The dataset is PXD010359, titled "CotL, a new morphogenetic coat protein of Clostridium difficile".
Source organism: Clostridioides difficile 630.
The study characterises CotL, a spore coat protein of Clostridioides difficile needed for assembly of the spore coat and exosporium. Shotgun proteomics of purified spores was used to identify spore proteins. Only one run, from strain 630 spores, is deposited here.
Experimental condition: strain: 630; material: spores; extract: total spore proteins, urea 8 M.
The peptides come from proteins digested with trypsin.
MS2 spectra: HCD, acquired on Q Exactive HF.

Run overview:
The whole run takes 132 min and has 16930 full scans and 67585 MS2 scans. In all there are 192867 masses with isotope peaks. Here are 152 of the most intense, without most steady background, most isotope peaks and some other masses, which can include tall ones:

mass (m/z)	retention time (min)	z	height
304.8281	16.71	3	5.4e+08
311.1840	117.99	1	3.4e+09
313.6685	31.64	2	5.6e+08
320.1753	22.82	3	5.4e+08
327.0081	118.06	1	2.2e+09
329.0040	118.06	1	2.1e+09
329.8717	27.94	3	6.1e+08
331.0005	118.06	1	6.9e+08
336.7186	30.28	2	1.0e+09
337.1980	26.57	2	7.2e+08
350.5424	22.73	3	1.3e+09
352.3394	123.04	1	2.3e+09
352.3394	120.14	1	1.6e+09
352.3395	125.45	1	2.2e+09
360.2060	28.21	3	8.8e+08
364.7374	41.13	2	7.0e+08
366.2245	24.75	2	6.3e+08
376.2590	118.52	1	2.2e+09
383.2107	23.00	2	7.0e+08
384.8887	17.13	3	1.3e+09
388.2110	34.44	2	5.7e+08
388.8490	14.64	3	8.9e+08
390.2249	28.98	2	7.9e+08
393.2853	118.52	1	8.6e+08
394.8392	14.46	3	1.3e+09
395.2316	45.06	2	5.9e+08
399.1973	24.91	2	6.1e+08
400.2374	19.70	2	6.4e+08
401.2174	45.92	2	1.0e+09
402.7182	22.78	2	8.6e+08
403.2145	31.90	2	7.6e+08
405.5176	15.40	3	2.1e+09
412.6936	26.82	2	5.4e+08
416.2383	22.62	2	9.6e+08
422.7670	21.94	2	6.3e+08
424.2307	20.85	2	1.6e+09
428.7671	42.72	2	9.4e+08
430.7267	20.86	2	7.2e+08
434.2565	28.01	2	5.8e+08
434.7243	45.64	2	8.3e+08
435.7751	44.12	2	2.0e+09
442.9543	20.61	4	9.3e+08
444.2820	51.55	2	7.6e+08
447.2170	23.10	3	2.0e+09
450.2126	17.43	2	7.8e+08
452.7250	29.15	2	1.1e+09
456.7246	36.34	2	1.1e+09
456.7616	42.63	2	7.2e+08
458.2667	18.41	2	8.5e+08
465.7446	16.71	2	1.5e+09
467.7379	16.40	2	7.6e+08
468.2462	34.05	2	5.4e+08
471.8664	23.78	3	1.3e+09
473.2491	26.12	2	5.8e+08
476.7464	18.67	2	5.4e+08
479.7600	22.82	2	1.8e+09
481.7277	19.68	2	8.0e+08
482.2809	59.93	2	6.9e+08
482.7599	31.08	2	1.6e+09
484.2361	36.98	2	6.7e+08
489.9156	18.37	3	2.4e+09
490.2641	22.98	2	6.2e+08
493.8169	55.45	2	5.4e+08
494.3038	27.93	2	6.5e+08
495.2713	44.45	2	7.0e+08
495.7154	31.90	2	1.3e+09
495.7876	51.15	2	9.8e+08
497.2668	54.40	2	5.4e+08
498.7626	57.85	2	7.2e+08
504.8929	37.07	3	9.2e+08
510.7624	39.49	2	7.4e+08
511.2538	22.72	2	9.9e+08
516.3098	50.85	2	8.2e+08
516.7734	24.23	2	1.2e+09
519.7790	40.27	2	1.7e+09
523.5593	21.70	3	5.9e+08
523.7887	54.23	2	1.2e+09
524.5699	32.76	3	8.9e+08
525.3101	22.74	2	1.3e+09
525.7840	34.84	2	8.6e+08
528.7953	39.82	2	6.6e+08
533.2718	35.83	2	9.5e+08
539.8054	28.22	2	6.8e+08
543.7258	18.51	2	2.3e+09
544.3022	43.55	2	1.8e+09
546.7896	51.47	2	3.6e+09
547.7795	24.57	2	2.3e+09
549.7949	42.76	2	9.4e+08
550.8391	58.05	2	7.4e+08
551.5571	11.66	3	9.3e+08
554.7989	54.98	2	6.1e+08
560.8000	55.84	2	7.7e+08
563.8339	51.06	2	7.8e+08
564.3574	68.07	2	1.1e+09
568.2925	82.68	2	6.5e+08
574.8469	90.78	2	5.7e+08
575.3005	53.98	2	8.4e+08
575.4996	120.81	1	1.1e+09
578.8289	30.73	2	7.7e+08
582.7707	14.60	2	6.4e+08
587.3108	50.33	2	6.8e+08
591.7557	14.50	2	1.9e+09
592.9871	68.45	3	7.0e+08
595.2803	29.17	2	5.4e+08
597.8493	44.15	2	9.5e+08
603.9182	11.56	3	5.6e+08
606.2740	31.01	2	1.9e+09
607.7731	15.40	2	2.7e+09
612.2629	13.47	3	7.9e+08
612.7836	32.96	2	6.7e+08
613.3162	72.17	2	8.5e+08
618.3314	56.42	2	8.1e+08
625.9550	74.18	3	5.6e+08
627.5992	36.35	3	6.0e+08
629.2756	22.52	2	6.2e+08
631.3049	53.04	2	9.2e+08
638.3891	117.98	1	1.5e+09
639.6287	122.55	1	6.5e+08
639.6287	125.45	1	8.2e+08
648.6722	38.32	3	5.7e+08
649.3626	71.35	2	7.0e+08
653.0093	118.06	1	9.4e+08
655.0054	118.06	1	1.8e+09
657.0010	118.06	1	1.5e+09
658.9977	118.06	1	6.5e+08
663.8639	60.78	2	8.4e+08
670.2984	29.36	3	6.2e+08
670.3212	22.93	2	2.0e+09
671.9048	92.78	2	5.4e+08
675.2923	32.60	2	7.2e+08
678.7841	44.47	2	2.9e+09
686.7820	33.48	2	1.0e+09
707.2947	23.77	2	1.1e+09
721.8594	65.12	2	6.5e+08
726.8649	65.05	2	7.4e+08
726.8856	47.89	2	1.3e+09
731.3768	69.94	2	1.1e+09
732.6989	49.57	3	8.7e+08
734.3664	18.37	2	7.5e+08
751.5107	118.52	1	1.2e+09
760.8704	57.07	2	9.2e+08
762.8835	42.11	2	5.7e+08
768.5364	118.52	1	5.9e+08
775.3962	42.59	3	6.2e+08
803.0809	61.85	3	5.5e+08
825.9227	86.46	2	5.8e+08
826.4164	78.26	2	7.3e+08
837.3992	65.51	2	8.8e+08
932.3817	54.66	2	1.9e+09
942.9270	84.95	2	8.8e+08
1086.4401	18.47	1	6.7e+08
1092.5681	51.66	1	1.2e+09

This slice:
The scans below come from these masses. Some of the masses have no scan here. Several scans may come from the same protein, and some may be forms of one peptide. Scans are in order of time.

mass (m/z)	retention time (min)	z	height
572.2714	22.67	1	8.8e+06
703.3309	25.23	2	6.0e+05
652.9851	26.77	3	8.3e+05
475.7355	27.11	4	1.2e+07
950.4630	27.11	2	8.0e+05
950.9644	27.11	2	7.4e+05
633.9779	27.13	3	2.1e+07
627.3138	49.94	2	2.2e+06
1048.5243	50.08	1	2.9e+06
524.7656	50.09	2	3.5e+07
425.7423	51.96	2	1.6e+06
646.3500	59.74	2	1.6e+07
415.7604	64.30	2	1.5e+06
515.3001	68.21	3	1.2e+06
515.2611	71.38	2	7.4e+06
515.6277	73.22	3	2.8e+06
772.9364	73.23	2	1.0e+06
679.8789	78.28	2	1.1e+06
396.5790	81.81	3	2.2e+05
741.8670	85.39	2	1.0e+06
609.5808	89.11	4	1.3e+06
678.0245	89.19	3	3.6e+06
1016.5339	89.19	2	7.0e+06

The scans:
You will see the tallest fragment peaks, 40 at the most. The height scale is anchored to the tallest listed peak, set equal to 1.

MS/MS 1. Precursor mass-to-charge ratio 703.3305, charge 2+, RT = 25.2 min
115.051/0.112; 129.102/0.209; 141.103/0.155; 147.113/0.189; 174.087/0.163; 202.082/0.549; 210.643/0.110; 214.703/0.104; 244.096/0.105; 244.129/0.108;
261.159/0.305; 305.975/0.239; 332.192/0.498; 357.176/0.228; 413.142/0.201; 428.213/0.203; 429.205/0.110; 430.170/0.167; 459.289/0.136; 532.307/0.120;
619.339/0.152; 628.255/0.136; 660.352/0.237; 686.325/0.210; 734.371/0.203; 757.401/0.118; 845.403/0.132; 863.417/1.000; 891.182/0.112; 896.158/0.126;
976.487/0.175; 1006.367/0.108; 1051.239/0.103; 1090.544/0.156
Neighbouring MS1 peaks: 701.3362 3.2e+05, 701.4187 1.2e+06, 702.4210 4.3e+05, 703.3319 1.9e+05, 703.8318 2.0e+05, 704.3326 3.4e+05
Peak assignments: y1-H2O+ at 129.102; y1+ at 147.113; a2+ at 174.087; b2+ at 202.082; y2-NH3+ at 244.129; y2+ at 261.159; y3+ at 332.192; int(NIE) at 357.176; b4-NH3+ at 413.142; b4+ at 430.170; y5+ at 532.307; y6+ at 619.339; y7+ at 734.371; y8-H2O+ at 845.403; y8+ at 863.417; y9+ at 976.487; y10+ at 1090.544
Candidate: NSNNIEDSSIANK
Confidence in the match: 99%

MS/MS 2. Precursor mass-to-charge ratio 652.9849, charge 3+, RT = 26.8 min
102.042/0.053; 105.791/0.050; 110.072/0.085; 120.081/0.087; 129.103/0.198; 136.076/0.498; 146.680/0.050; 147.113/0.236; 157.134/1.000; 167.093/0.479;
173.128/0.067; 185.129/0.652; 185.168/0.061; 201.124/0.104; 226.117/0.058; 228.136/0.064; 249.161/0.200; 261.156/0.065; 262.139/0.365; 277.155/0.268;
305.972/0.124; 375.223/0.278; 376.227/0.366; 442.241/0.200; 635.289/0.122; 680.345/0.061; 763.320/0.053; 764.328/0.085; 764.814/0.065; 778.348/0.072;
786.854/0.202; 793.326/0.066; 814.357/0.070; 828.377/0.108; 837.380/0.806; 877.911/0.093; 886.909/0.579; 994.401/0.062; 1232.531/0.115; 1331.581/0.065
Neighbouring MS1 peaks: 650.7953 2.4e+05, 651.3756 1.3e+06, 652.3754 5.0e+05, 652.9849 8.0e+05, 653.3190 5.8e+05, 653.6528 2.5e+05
Peak assignments: Imm-H at 110.072; Imm-F at 120.081; y1-H2O+ at 129.103; y1+ at 147.113; a2+ at 157.134; int(VT-CO) at 173.128; b2+ at 185.129; int(VT) at 201.124; y3+ at 442.241; y5+ at 680.345; y6-NH3+ at 778.348; y12++ at 786.854; y13-H2O++ at 828.377; y13++ at 837.380; y14-H2O++ at 877.911; y14++ at 886.909
Candidate: ALVTSEEFREDTHH(cam)TK
Confidence in the match: 40%

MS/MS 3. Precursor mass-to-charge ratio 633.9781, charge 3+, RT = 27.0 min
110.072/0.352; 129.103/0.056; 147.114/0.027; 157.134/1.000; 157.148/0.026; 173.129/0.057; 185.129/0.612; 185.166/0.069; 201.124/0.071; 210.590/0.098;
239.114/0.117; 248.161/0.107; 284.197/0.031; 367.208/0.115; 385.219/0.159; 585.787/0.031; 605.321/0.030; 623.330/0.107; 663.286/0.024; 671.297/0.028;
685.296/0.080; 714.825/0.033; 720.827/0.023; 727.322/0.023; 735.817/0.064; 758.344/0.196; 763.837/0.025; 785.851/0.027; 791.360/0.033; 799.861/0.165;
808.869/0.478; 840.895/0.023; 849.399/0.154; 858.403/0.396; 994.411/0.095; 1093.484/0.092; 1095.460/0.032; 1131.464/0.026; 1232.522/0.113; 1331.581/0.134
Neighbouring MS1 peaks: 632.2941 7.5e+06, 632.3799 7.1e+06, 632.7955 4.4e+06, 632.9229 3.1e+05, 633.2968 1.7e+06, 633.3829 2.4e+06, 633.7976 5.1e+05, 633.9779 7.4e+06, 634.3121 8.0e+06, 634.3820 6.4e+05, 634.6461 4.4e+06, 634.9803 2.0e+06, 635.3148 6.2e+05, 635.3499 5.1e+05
Peak assignments: Imm-H at 110.072; y1-H2O+ at 129.103; y1+ at 147.114; a2+ at 157.134; int(VT-CO) at 173.129; b2+ at 185.129; int(VT) at 201.124; int(TH) at 239.114; y2+ at 248.161; b3+ at 284.197; y3-H2O+ at 367.208; y3+ at 385.219; y9++ at 585.787; y5-H2O+ at 605.321; y5+ at 623.330; y11++ at 714.825; y13-H2O++ at 799.861; y13++ at 808.869; y14++ at 858.403
Candidate: ALVTSEEFREDTHHTK
Confidence in the match: 99%

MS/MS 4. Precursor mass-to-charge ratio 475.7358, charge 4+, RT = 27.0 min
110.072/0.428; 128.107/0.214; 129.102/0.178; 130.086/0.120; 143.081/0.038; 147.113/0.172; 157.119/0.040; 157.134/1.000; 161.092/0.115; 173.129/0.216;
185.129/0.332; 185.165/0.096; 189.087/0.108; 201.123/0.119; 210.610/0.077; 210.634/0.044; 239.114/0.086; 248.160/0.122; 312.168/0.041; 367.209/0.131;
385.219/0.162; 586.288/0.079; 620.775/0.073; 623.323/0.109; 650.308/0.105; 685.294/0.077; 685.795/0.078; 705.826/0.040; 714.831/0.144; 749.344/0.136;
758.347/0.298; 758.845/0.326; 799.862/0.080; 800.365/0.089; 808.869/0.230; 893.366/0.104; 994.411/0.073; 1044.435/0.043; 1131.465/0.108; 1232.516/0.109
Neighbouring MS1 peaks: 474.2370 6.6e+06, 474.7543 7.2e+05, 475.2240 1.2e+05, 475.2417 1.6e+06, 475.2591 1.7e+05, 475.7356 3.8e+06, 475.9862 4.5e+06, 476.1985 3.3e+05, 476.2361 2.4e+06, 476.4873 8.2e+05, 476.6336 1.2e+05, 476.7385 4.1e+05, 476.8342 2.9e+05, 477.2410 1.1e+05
Same neutral mass as scan 3, at another charge and at about the same time. Shared peaks include scan 3's b2+, y1+, y2+, y3+, y5+, y11++ and y13++.
Peak assignments: Imm-H at 110.072; y1-H2O+ at 129.102; y1-NH3+ at 130.086; y1+ at 147.113; a2+ at 157.134; int(TS-CO) at 161.092; int(VT-CO) at 173.129; b2+ at 185.129; int(TS) at 189.087; int(VT) at 201.123; int(TH) at 239.114; y2+ at 248.160; y5++ at 312.168; y3-H2O+ at 367.209; y3+ at 385.219; y5+ at 623.323; y10++ at 650.308; y11-H2O++ at 705.826; y11++ at 714.831; b13-H2O++ at 749.344; b13++ at 758.347; b13++ 13C at 758.845; y13-H2O++ at 799.862; y13-NH3++ at 800.365; y13++ at 808.869
Candidate: ALVTSEEFREDTHHTK
Confidence in the match: 99%

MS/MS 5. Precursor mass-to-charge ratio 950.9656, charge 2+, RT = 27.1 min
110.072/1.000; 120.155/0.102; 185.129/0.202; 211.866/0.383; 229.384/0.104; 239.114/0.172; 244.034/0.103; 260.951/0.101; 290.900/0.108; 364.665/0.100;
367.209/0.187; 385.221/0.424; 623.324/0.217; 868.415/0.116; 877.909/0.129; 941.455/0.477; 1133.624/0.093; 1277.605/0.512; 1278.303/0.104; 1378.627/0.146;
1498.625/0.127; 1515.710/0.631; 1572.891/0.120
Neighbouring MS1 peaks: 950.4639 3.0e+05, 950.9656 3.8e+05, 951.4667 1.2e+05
Peak assignments: Imm-H at 110.072; b2+ at 185.129; int(TH) at 239.114; y3-H2O+ at 367.209; y3+ at 385.221; y5+ at 623.324; b15-H2O++ at 868.415; precursor-H2O++ at 941.455; b11+ at 1277.605; b13+ at 1515.710
Candidate: ALVTSEEFREDTHHTK with an M+1 precursor
Confidence in the match: 80%

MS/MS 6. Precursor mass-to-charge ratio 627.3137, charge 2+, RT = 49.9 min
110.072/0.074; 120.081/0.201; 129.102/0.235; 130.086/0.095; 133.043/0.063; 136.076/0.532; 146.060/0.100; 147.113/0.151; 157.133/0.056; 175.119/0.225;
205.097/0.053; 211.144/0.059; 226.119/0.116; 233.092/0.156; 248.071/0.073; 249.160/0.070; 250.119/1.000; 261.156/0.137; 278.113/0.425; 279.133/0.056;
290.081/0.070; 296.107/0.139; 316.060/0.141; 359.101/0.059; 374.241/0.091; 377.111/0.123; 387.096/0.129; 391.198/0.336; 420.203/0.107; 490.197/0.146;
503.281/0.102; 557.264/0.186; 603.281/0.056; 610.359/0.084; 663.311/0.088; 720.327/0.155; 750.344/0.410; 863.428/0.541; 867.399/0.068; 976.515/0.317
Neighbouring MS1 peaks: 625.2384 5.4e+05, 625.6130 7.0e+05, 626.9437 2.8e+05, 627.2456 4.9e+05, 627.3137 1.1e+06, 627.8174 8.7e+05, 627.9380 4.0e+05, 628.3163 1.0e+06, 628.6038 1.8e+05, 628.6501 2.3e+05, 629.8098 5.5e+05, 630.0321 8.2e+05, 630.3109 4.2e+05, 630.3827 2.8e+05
Peak assignments: y1-H2O+ at 129.102; y1-NH3+ at 130.086; Imm-C(cam) at 133.043; Imm-Y at 136.076; y1+ at 147.113; int(SC(cam)) at 248.071; a2+ at 250.119; y2+ at 261.156; b2+ at 278.113; int(C(cam)E) at 290.081; int(SC(cam)E-H2O) at 359.101; y3+ at 374.241; int(SC(cam)E) at 377.111; b3+ at 391.198; int(ISC(cam)E) at 490.197; y4+ at 503.281; y5+ at 663.311; y6+ at 750.344; y7+ at 863.428; y8+ at 976.515
Candidate: NYIISC(cam)ELNK
Confidence in the match: 99%

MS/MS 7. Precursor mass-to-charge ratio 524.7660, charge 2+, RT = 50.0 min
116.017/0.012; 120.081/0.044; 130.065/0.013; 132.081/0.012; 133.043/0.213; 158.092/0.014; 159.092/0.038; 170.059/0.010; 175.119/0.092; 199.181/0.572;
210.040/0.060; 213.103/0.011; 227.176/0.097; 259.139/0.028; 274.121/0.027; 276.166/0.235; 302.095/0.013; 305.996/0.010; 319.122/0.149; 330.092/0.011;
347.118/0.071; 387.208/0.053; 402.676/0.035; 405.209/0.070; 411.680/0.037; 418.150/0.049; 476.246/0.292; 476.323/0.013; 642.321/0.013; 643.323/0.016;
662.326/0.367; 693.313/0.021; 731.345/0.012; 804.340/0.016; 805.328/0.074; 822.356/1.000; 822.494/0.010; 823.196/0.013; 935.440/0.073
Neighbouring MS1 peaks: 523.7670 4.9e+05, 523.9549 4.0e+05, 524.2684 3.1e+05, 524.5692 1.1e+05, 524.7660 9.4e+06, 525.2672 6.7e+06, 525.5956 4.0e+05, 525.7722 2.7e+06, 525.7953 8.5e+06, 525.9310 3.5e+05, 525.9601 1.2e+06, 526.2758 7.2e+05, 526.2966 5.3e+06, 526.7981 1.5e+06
Peak assignments: Imm-C(cam) at 133.043; y1-NH3+ at 158.092; Imm-W at 159.092; y1+ at 175.119; a2+ at 199.181; b2+ at 227.176; y2-NH3+ at 259.139; int(IC(cam)) at 274.121; y2+ at 276.166; int(C(cam)W-CO) at 319.122; int(C(cam)W) at 347.118; b3+ at 387.208; y6-H2O++ at 402.676; y3+ at 405.209; y6++ at 411.680; y4+ at 476.246; y5+ at 662.326; y6-H2O+ at 804.340; y6-NH3+ at 805.328; y6+ at 822.356; y7+ at 935.440
Candidate: LIC(cam)WAETR
Confidence in the match: 99%

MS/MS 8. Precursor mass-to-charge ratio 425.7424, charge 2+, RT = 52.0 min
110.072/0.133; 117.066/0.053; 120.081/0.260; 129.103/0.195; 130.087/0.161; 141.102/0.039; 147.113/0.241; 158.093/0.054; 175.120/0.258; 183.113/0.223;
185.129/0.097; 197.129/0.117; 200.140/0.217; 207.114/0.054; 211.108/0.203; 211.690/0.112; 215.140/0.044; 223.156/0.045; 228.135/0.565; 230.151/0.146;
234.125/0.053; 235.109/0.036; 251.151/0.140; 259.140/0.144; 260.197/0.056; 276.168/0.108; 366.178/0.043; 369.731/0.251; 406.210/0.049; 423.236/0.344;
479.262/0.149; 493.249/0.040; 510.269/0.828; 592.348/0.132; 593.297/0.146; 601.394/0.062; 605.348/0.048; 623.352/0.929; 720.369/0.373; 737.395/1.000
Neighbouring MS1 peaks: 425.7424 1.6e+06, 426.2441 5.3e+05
Peak assignments: Imm-F at 120.081; y1-NH3+ at 158.093; y1+ at 175.120; a2+ at 200.140; int(SF-CO) at 207.114; b2-NH3+ at 211.108; b2+ at 228.135; int(SF) at 235.109; y2-NH3+ at 259.140; y2+ at 276.168; y3-NH3+ at 406.210; y3+ at 423.236; y4+ at 510.269; y5-H2O+ at 605.348; y5+ at 623.352; y6-NH3+ at 720.369; y6+ at 737.395
Candidate: INLSFTR
Confidence in the match: 99%

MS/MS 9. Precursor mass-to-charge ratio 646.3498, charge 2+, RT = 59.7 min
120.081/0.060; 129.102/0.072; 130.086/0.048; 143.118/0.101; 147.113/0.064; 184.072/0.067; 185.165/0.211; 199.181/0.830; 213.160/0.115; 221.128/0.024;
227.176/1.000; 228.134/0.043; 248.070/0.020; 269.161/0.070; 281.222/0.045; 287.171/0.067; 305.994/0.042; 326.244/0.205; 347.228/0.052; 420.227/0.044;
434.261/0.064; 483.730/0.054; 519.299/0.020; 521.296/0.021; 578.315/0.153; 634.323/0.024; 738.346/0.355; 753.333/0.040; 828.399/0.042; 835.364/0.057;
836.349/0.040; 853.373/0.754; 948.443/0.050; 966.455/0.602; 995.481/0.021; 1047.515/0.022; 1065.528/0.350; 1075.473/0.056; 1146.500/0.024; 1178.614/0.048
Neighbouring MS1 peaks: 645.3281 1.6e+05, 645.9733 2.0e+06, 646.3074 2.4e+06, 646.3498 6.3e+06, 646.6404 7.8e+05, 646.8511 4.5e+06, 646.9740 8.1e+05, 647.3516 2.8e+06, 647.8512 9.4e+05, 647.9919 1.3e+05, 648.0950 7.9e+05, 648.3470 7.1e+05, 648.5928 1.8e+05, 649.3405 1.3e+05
Peak assignments: none made
Candidate: none found

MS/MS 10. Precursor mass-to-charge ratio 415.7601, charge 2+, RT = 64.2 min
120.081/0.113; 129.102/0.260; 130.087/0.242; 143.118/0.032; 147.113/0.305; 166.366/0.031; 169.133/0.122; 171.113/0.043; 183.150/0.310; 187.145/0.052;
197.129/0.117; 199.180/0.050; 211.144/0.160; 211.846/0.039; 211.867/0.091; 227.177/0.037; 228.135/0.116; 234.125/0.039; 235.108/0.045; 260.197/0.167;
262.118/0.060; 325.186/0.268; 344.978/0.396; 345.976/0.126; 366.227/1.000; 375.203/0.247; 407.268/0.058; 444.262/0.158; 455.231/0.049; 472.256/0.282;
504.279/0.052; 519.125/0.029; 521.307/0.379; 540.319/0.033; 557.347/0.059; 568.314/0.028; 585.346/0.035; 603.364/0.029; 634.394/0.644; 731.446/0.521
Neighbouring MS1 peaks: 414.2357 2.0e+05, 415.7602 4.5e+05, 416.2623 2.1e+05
Peak assignments: Imm-F at 120.081; y1-H2O+ at 129.102; y1-NH3+ at 130.087; y1+ at 147.113; a2+ at 169.133; int(PL-CO) at 183.150; b2+ at 197.129; int(PL) at 211.144; int(LN) at 228.135; int(NF-CO) at 234.125; y2+ at 260.197; int(NF) at 262.118; int(PLN) at 325.186; y6++ at 366.227; int(LNF) at 375.203; y3+ at 407.268; int(PLNF) at 472.256; y4-NH3+ at 504.279; y4+ at 521.307; y5+ at 634.394; y6+ at 731.446
Candidate: VPLNFLK
Confidence in the match: 99%

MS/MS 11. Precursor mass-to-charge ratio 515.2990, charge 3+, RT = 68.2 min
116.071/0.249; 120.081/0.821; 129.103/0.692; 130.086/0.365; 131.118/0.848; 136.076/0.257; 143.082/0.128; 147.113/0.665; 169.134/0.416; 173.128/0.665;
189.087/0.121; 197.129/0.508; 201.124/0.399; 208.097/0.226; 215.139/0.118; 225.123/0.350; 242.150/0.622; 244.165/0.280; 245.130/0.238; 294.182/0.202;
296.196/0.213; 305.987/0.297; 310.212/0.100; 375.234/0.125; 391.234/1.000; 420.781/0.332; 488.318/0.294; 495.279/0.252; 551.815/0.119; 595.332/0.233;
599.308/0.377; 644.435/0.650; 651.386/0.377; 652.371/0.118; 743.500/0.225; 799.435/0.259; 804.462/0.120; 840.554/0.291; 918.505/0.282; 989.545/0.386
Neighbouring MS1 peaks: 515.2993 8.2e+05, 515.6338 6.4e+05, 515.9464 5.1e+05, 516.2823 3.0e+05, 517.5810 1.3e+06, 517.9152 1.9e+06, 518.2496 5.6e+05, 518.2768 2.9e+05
Peak assignments: Imm-F at 120.081; y1-H2O+ at 129.103; y1-NH3+ at 130.086; y1+ at 147.113; b2-NH3+ at 225.123; b2+ at 242.150; y2+ at 294.182; y3+ at 391.234; y9++ at 495.279; y10++ at 551.815; y11++ at 595.332; y7+ at 804.462; y8+ at 918.505; y9+ at 989.545
Candidate: LQISIANGDKIPFK
Confidence in the match: 99%

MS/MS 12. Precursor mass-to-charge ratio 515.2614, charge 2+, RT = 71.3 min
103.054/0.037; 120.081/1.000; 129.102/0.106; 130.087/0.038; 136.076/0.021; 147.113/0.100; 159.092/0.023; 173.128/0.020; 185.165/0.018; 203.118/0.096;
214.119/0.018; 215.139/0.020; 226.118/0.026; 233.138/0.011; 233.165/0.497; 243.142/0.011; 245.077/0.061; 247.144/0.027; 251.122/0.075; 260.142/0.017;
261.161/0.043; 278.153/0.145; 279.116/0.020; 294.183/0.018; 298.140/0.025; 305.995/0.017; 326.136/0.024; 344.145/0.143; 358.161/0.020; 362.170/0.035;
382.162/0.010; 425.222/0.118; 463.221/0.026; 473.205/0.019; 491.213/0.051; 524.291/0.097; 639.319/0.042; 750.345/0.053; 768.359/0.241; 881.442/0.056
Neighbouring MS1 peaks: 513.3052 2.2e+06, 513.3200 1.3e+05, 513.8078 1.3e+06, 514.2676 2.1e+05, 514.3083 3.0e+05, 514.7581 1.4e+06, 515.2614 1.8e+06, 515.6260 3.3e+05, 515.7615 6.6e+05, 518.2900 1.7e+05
Peak assignments: Imm-F at 120.081; y1-H2O+ at 129.102; y1-NH3+ at 130.087; y1+ at 147.113; a2+ at 233.165; int(ED) at 245.077; int(VF) at 247.144; int(FM-CO) at 251.122; y2-H2O+ at 260.142; b2+ at 261.161; y2+ at 278.153; int(FM) at 279.116; int(EDV-H2O) at 326.136; int(EDV) at 344.145; int(IED) at 358.161; int(DVF) at 362.170; y3+ at 425.222; int(EDVF) at 491.213; y4+ at 524.291; y5+ at 639.319; y6-H2O+ at 750.345; y6+ at 768.359; y7+ at 881.442
Candidate: FIEDVFMK with an M+1 precursor
Confidence in the match: 99%

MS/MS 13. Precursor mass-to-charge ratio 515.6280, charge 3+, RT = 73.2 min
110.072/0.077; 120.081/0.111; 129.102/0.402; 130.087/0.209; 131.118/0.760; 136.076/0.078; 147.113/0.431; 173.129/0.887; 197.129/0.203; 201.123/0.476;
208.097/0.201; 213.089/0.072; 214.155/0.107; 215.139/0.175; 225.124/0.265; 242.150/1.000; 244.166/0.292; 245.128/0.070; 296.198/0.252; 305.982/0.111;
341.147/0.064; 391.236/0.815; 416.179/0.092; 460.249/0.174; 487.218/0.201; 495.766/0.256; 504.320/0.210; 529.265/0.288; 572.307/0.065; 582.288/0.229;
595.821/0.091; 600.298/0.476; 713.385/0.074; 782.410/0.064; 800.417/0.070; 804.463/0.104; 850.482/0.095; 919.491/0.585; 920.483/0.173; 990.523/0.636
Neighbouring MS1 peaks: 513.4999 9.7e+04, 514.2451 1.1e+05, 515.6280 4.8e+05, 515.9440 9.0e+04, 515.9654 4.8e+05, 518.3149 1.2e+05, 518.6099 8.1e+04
Compared with scan 11, the neutral mass is about 0.99 Da heavier. Recurring here: scan 11's b2+, y1+, y3+ and y7+. Moved by the same mass, divided by the ion's charge: that scan's y8+ to 919.491, y9+ to 990.523, y9++ to 495.766, y11++ to 595.821.
Peak assignments: Imm-F at 120.081; y1-H2O+ at 129.102; y1-NH3+ at 130.087; y1+ at 147.113; int(IS-CO) at 173.129; int(IS) at 201.123; a2+ at 214.155; b2-NH3+ at 225.124; b2+ at 242.150; int(PF) at 245.128; y3+ at 391.236; int(N(deam)GDK) at 416.179; y8++ at 460.249; y9++ at 495.766; y4+ at 504.320; y11++ at 595.821; y7+ at 804.463; y8+ at 919.491; y9+ at 990.523
Candidate: LQISIAN(deam)GDKIPFK
Confidence in the match: 99%

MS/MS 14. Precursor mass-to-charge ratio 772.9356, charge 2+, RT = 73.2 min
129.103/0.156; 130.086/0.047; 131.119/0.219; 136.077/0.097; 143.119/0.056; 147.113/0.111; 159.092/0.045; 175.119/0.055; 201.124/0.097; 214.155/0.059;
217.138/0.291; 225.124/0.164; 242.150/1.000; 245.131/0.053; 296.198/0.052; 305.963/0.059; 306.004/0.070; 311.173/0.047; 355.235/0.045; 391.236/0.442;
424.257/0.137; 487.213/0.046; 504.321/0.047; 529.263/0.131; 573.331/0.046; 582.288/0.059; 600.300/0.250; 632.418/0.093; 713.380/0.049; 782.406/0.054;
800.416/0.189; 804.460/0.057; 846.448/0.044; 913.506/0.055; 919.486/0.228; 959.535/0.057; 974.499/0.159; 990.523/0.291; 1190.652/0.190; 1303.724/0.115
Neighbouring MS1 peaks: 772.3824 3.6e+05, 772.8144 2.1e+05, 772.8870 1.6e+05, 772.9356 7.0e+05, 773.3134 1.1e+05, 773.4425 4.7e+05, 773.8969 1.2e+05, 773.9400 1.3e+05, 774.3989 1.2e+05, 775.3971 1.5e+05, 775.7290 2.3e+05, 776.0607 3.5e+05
The same neutral mass as scan 13, in a different charge state and at about the same time. The peaks in common include that scan's b2+, y1+, y3+, y4+, y7+, y8+ and y9+.
Peak assignments: y1-H2O+ at 129.103; y1-NH3+ at 130.086; y1+ at 147.113; int(IS) at 201.124; a2+ at 214.155; b2-NH3+ at 225.124; b2+ at 242.150; int(PF) at 245.131; b3+ at 355.235; y3+ at 391.236; b4-H2O+ at 424.257; y4+ at 504.321; y5+ at 632.418; y7+ at 804.460; y8+ at 919.486; y9+ at 990.523; y11+ at 1190.652; y12+ at 1303.724
Candidate: LQISIAN(deam)GDKIPFK
Confidence in the match: 99%

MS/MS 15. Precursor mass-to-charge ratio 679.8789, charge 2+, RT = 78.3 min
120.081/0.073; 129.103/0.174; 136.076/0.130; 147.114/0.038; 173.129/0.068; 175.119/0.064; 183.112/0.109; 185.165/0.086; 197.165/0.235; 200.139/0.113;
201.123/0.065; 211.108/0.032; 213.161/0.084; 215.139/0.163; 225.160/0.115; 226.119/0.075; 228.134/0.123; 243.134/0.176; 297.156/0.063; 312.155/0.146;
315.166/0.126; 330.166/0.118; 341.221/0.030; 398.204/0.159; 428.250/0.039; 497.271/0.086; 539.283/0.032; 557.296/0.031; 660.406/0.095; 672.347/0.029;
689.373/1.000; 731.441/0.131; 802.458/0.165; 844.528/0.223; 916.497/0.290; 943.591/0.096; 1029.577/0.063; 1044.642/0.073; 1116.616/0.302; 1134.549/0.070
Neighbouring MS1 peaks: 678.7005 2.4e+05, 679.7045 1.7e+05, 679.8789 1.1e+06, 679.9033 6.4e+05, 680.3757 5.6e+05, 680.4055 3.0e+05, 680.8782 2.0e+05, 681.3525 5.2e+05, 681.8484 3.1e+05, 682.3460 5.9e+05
Peak assignments: Imm-F at 120.081; int(SL-CO) at 173.129; y1+ at 175.119; int(SL-H2O) at 183.112; int(LN-CO) at 200.139; int(SL) at 201.123; a2+ at 215.139; int(LN) at 228.134; b2+ at 243.134; int(SLN-H2O) at 297.156; b3-H2O+ at 312.155; int(SLN) at 315.166; b3+ at 330.166; int(LNL) at 341.221; int(SLNL) at 428.250; b5-H2O+ at 539.283; b5+ at 557.296; y7-NH3+ at 672.347; y7+ at 689.373; y8+ at 802.458; y9+ at 916.497; y10+ at 1029.577; y11+ at 1116.616
Candidate: IESLNLPGGFGVR
Confidence in the match: 90%

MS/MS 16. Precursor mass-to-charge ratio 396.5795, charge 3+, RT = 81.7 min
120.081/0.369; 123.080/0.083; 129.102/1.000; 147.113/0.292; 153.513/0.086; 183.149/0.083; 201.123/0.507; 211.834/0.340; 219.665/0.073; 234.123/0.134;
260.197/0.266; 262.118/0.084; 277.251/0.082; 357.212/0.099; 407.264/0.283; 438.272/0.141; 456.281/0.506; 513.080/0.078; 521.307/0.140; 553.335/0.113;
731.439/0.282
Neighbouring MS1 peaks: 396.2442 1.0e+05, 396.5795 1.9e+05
Peak assignments: Imm-F at 120.081; y1-H2O+ at 129.102; y1+ at 147.113; a2+ at 201.123; int(NF-CO) at 234.123; y2+ at 260.197; int(NF) at 262.118; b3+ at 357.212; y3+ at 407.264; b4-H2O+ at 438.272; b4+ at 456.281; y4+ at 521.307; b5+ at 553.335; y6+ at 731.439
Candidate: DIKVPLNFLK with an M+1 precursor
Confidence in the match: 99%

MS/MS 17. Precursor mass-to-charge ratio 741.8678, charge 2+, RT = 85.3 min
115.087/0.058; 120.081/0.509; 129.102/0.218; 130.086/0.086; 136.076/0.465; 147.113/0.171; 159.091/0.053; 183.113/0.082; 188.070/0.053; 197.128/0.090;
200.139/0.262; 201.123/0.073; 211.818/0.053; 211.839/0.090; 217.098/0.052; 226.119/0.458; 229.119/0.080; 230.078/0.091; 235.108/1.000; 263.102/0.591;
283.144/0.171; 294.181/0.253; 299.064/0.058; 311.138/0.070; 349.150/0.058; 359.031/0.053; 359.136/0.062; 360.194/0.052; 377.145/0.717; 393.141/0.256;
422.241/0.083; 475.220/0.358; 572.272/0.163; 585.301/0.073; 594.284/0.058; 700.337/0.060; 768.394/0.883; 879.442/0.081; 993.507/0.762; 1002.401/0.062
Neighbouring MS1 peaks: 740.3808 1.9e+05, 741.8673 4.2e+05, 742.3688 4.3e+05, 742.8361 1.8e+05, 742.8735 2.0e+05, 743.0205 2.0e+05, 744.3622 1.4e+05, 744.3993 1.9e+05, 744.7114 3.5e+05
Peak assignments: Imm-F at 120.081; y1-H2O+ at 129.102; y1-NH3+ at 130.086; Imm-Y at 136.076; y1+ at 147.113; int(PV) at 197.128; int(PQ) at 226.119; a2+ at 235.108; b2+ at 263.102; y2+ at 294.181; a3+ at 349.150; b3-H2O+ at 359.136; int(PVY) at 360.194; b3+ at 377.145; int(PQPV) at 422.241; int(PVYD) at 475.220; y4+ at 572.272; int(PQPVY) at 585.301; y6+ at 768.394; y8+ at 993.507
Candidate: DFNIPQPVYDFK
Confidence in the match: 99%

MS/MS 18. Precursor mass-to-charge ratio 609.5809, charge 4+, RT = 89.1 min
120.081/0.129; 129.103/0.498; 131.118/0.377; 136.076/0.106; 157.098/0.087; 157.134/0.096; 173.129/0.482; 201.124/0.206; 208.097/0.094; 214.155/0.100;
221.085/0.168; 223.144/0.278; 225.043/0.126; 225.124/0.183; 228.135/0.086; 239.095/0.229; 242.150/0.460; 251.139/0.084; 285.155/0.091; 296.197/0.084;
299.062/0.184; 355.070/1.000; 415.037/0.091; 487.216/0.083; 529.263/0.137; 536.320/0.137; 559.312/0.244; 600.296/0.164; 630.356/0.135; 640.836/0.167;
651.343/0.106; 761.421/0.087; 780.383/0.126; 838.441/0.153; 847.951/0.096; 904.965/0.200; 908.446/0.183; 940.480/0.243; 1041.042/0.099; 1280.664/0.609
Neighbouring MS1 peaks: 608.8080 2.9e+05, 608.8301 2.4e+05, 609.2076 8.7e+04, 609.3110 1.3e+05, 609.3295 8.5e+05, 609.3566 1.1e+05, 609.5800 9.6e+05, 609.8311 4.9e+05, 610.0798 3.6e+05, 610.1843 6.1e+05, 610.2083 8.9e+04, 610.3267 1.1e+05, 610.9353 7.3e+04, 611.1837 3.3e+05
Peak assignments: Imm-F at 120.081; a2+ at 214.155; b2-NH3+ at 225.124; b2+ at 242.150; y4+ at 536.320; y10++ at 640.836; y5+ at 651.343; y12++ at 761.421; y6+ at 780.383; y14-H2O++ at 838.441; y15++ at 904.965; y7+ at 908.446; y16++ at 940.480; y10+ at 1280.664
Candidate: LQISIAN(deam)GDKIPFKQEDITFR with an M+1 precursor
Confidence in the match: 90%

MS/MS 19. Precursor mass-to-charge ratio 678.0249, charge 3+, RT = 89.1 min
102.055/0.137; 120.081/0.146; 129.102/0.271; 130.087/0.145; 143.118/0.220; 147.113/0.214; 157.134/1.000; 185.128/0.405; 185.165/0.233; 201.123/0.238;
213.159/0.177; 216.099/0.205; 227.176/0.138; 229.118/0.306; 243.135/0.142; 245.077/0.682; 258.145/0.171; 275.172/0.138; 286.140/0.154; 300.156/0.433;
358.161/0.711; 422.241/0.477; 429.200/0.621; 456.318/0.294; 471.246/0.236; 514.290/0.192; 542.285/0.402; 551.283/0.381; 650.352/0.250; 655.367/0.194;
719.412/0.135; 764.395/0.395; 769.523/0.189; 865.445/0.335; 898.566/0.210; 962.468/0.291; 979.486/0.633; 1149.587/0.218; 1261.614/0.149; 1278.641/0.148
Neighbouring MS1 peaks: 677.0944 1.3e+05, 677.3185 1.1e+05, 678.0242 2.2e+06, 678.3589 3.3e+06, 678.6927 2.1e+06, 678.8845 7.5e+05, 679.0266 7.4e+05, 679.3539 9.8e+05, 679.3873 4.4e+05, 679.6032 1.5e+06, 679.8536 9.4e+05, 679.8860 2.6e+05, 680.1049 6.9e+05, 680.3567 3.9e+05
Peak assignments: Imm-E at 102.055; Imm-F at 120.081; y1-H2O+ at 129.102; y1-NH3+ at 130.087; y1+ at 147.113; a2+ at 157.134; b2+ at 185.128; int(IV-CO) at 185.165; int(LD-CO) at 201.123; int(IV) at 213.159; int(NT) at 216.099; int(II) at 227.176; int(LD) at 229.118; int(EI) at 243.135; int(DE) at 245.077; y2-NH3+ at 258.145; y2+ at 275.172; int(VEG) at 286.140; b3+ at 300.156; int(LDE) at 358.161; y3+ at 422.241; b4+ at 429.200; int(LDEI) at 471.246; a5+ at 514.290; b5+ at 542.285; y4+ at 551.283; y5+ at 650.352; b6+ at 655.367; y6+ at 764.395; y7+ at 865.445; y8-NH3+ at 962.468; y8+ at 979.486; y10+ at 1149.587; y11-NH3+ at 1261.614; y11+ at 1278.641
Candidate: ALDEIIVEGINTNVEFQK
Confidence in the match: 99%

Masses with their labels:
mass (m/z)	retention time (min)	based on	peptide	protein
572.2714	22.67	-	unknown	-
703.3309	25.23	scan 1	NSNNIEDSSIANK	Transcriptional regulator (Q183R2)
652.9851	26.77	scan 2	ALVTSEEFREDTHH(cam)TK (only a guess)	accC, if the peptide is right
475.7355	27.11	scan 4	ALVTSEEFREDTHHTK	accC
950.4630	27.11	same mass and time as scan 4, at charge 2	ALVTSEEFREDTHHTK	accC
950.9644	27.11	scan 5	ALVTSEEFREDTHHTK with an M+1 precursor (uncertain)	accC, if the peptide is right
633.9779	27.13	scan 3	ALVTSEEFREDTHHTK	accC
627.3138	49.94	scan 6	NYIISC(cam)ELNK	Transcriptional regulator (Q183R2)
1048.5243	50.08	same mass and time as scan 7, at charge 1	LIC(cam)WAETR	accC
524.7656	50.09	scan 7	LIC(cam)WAETR	accC
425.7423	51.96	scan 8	INLSFTR	Transcriptional regulator (Q183R2)
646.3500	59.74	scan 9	unknown	-
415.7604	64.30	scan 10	VPLNFLK	Transcriptional regulator (Q183R2)
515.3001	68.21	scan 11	LQISIANGDKIPFK	accC
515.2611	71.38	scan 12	FIEDVFMK with an M+1 precursor	accC
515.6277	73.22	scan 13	LQISIAN(deam)GDKIPFK	accC
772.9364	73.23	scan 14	LQISIAN(deam)GDKIPFK	accC
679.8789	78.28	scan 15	IESLNLPGGFGVR	accC
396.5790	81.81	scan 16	DIKVPLNFLK with an M+1 precursor	Transcriptional regulator (Q183R2)
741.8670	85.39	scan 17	DFNIPQPVYDFK	Transcriptional regulator (Q183R2)
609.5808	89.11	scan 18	LQISIAN(deam)GDKIPFKQEDITFR with an M+1 precursor	accC
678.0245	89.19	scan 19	ALDEIIVEGINTNVEFQK	accC
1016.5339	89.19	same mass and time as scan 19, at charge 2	ALDEIIVEGINTNVEFQK	accC

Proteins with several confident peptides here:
- Scans 1, 6, 8, 10, 16 and 17: 6 peptides of Transcriptional regulator (CD630_28230, Q183R2). These scans cover residues 76-85, 139-150, 169-185 and 356-368 of its 458 residues.
- Scans 3, 4, 7, 11, 12, 13, 14, 15, 18 and 19: 7 peptides of Biotin carboxylase (accC, Q187P8). These scans cover residues 311-331, 355-367, 389-396 and 406-447 of its 453 residues. Scans 2 and 5 may belong here too.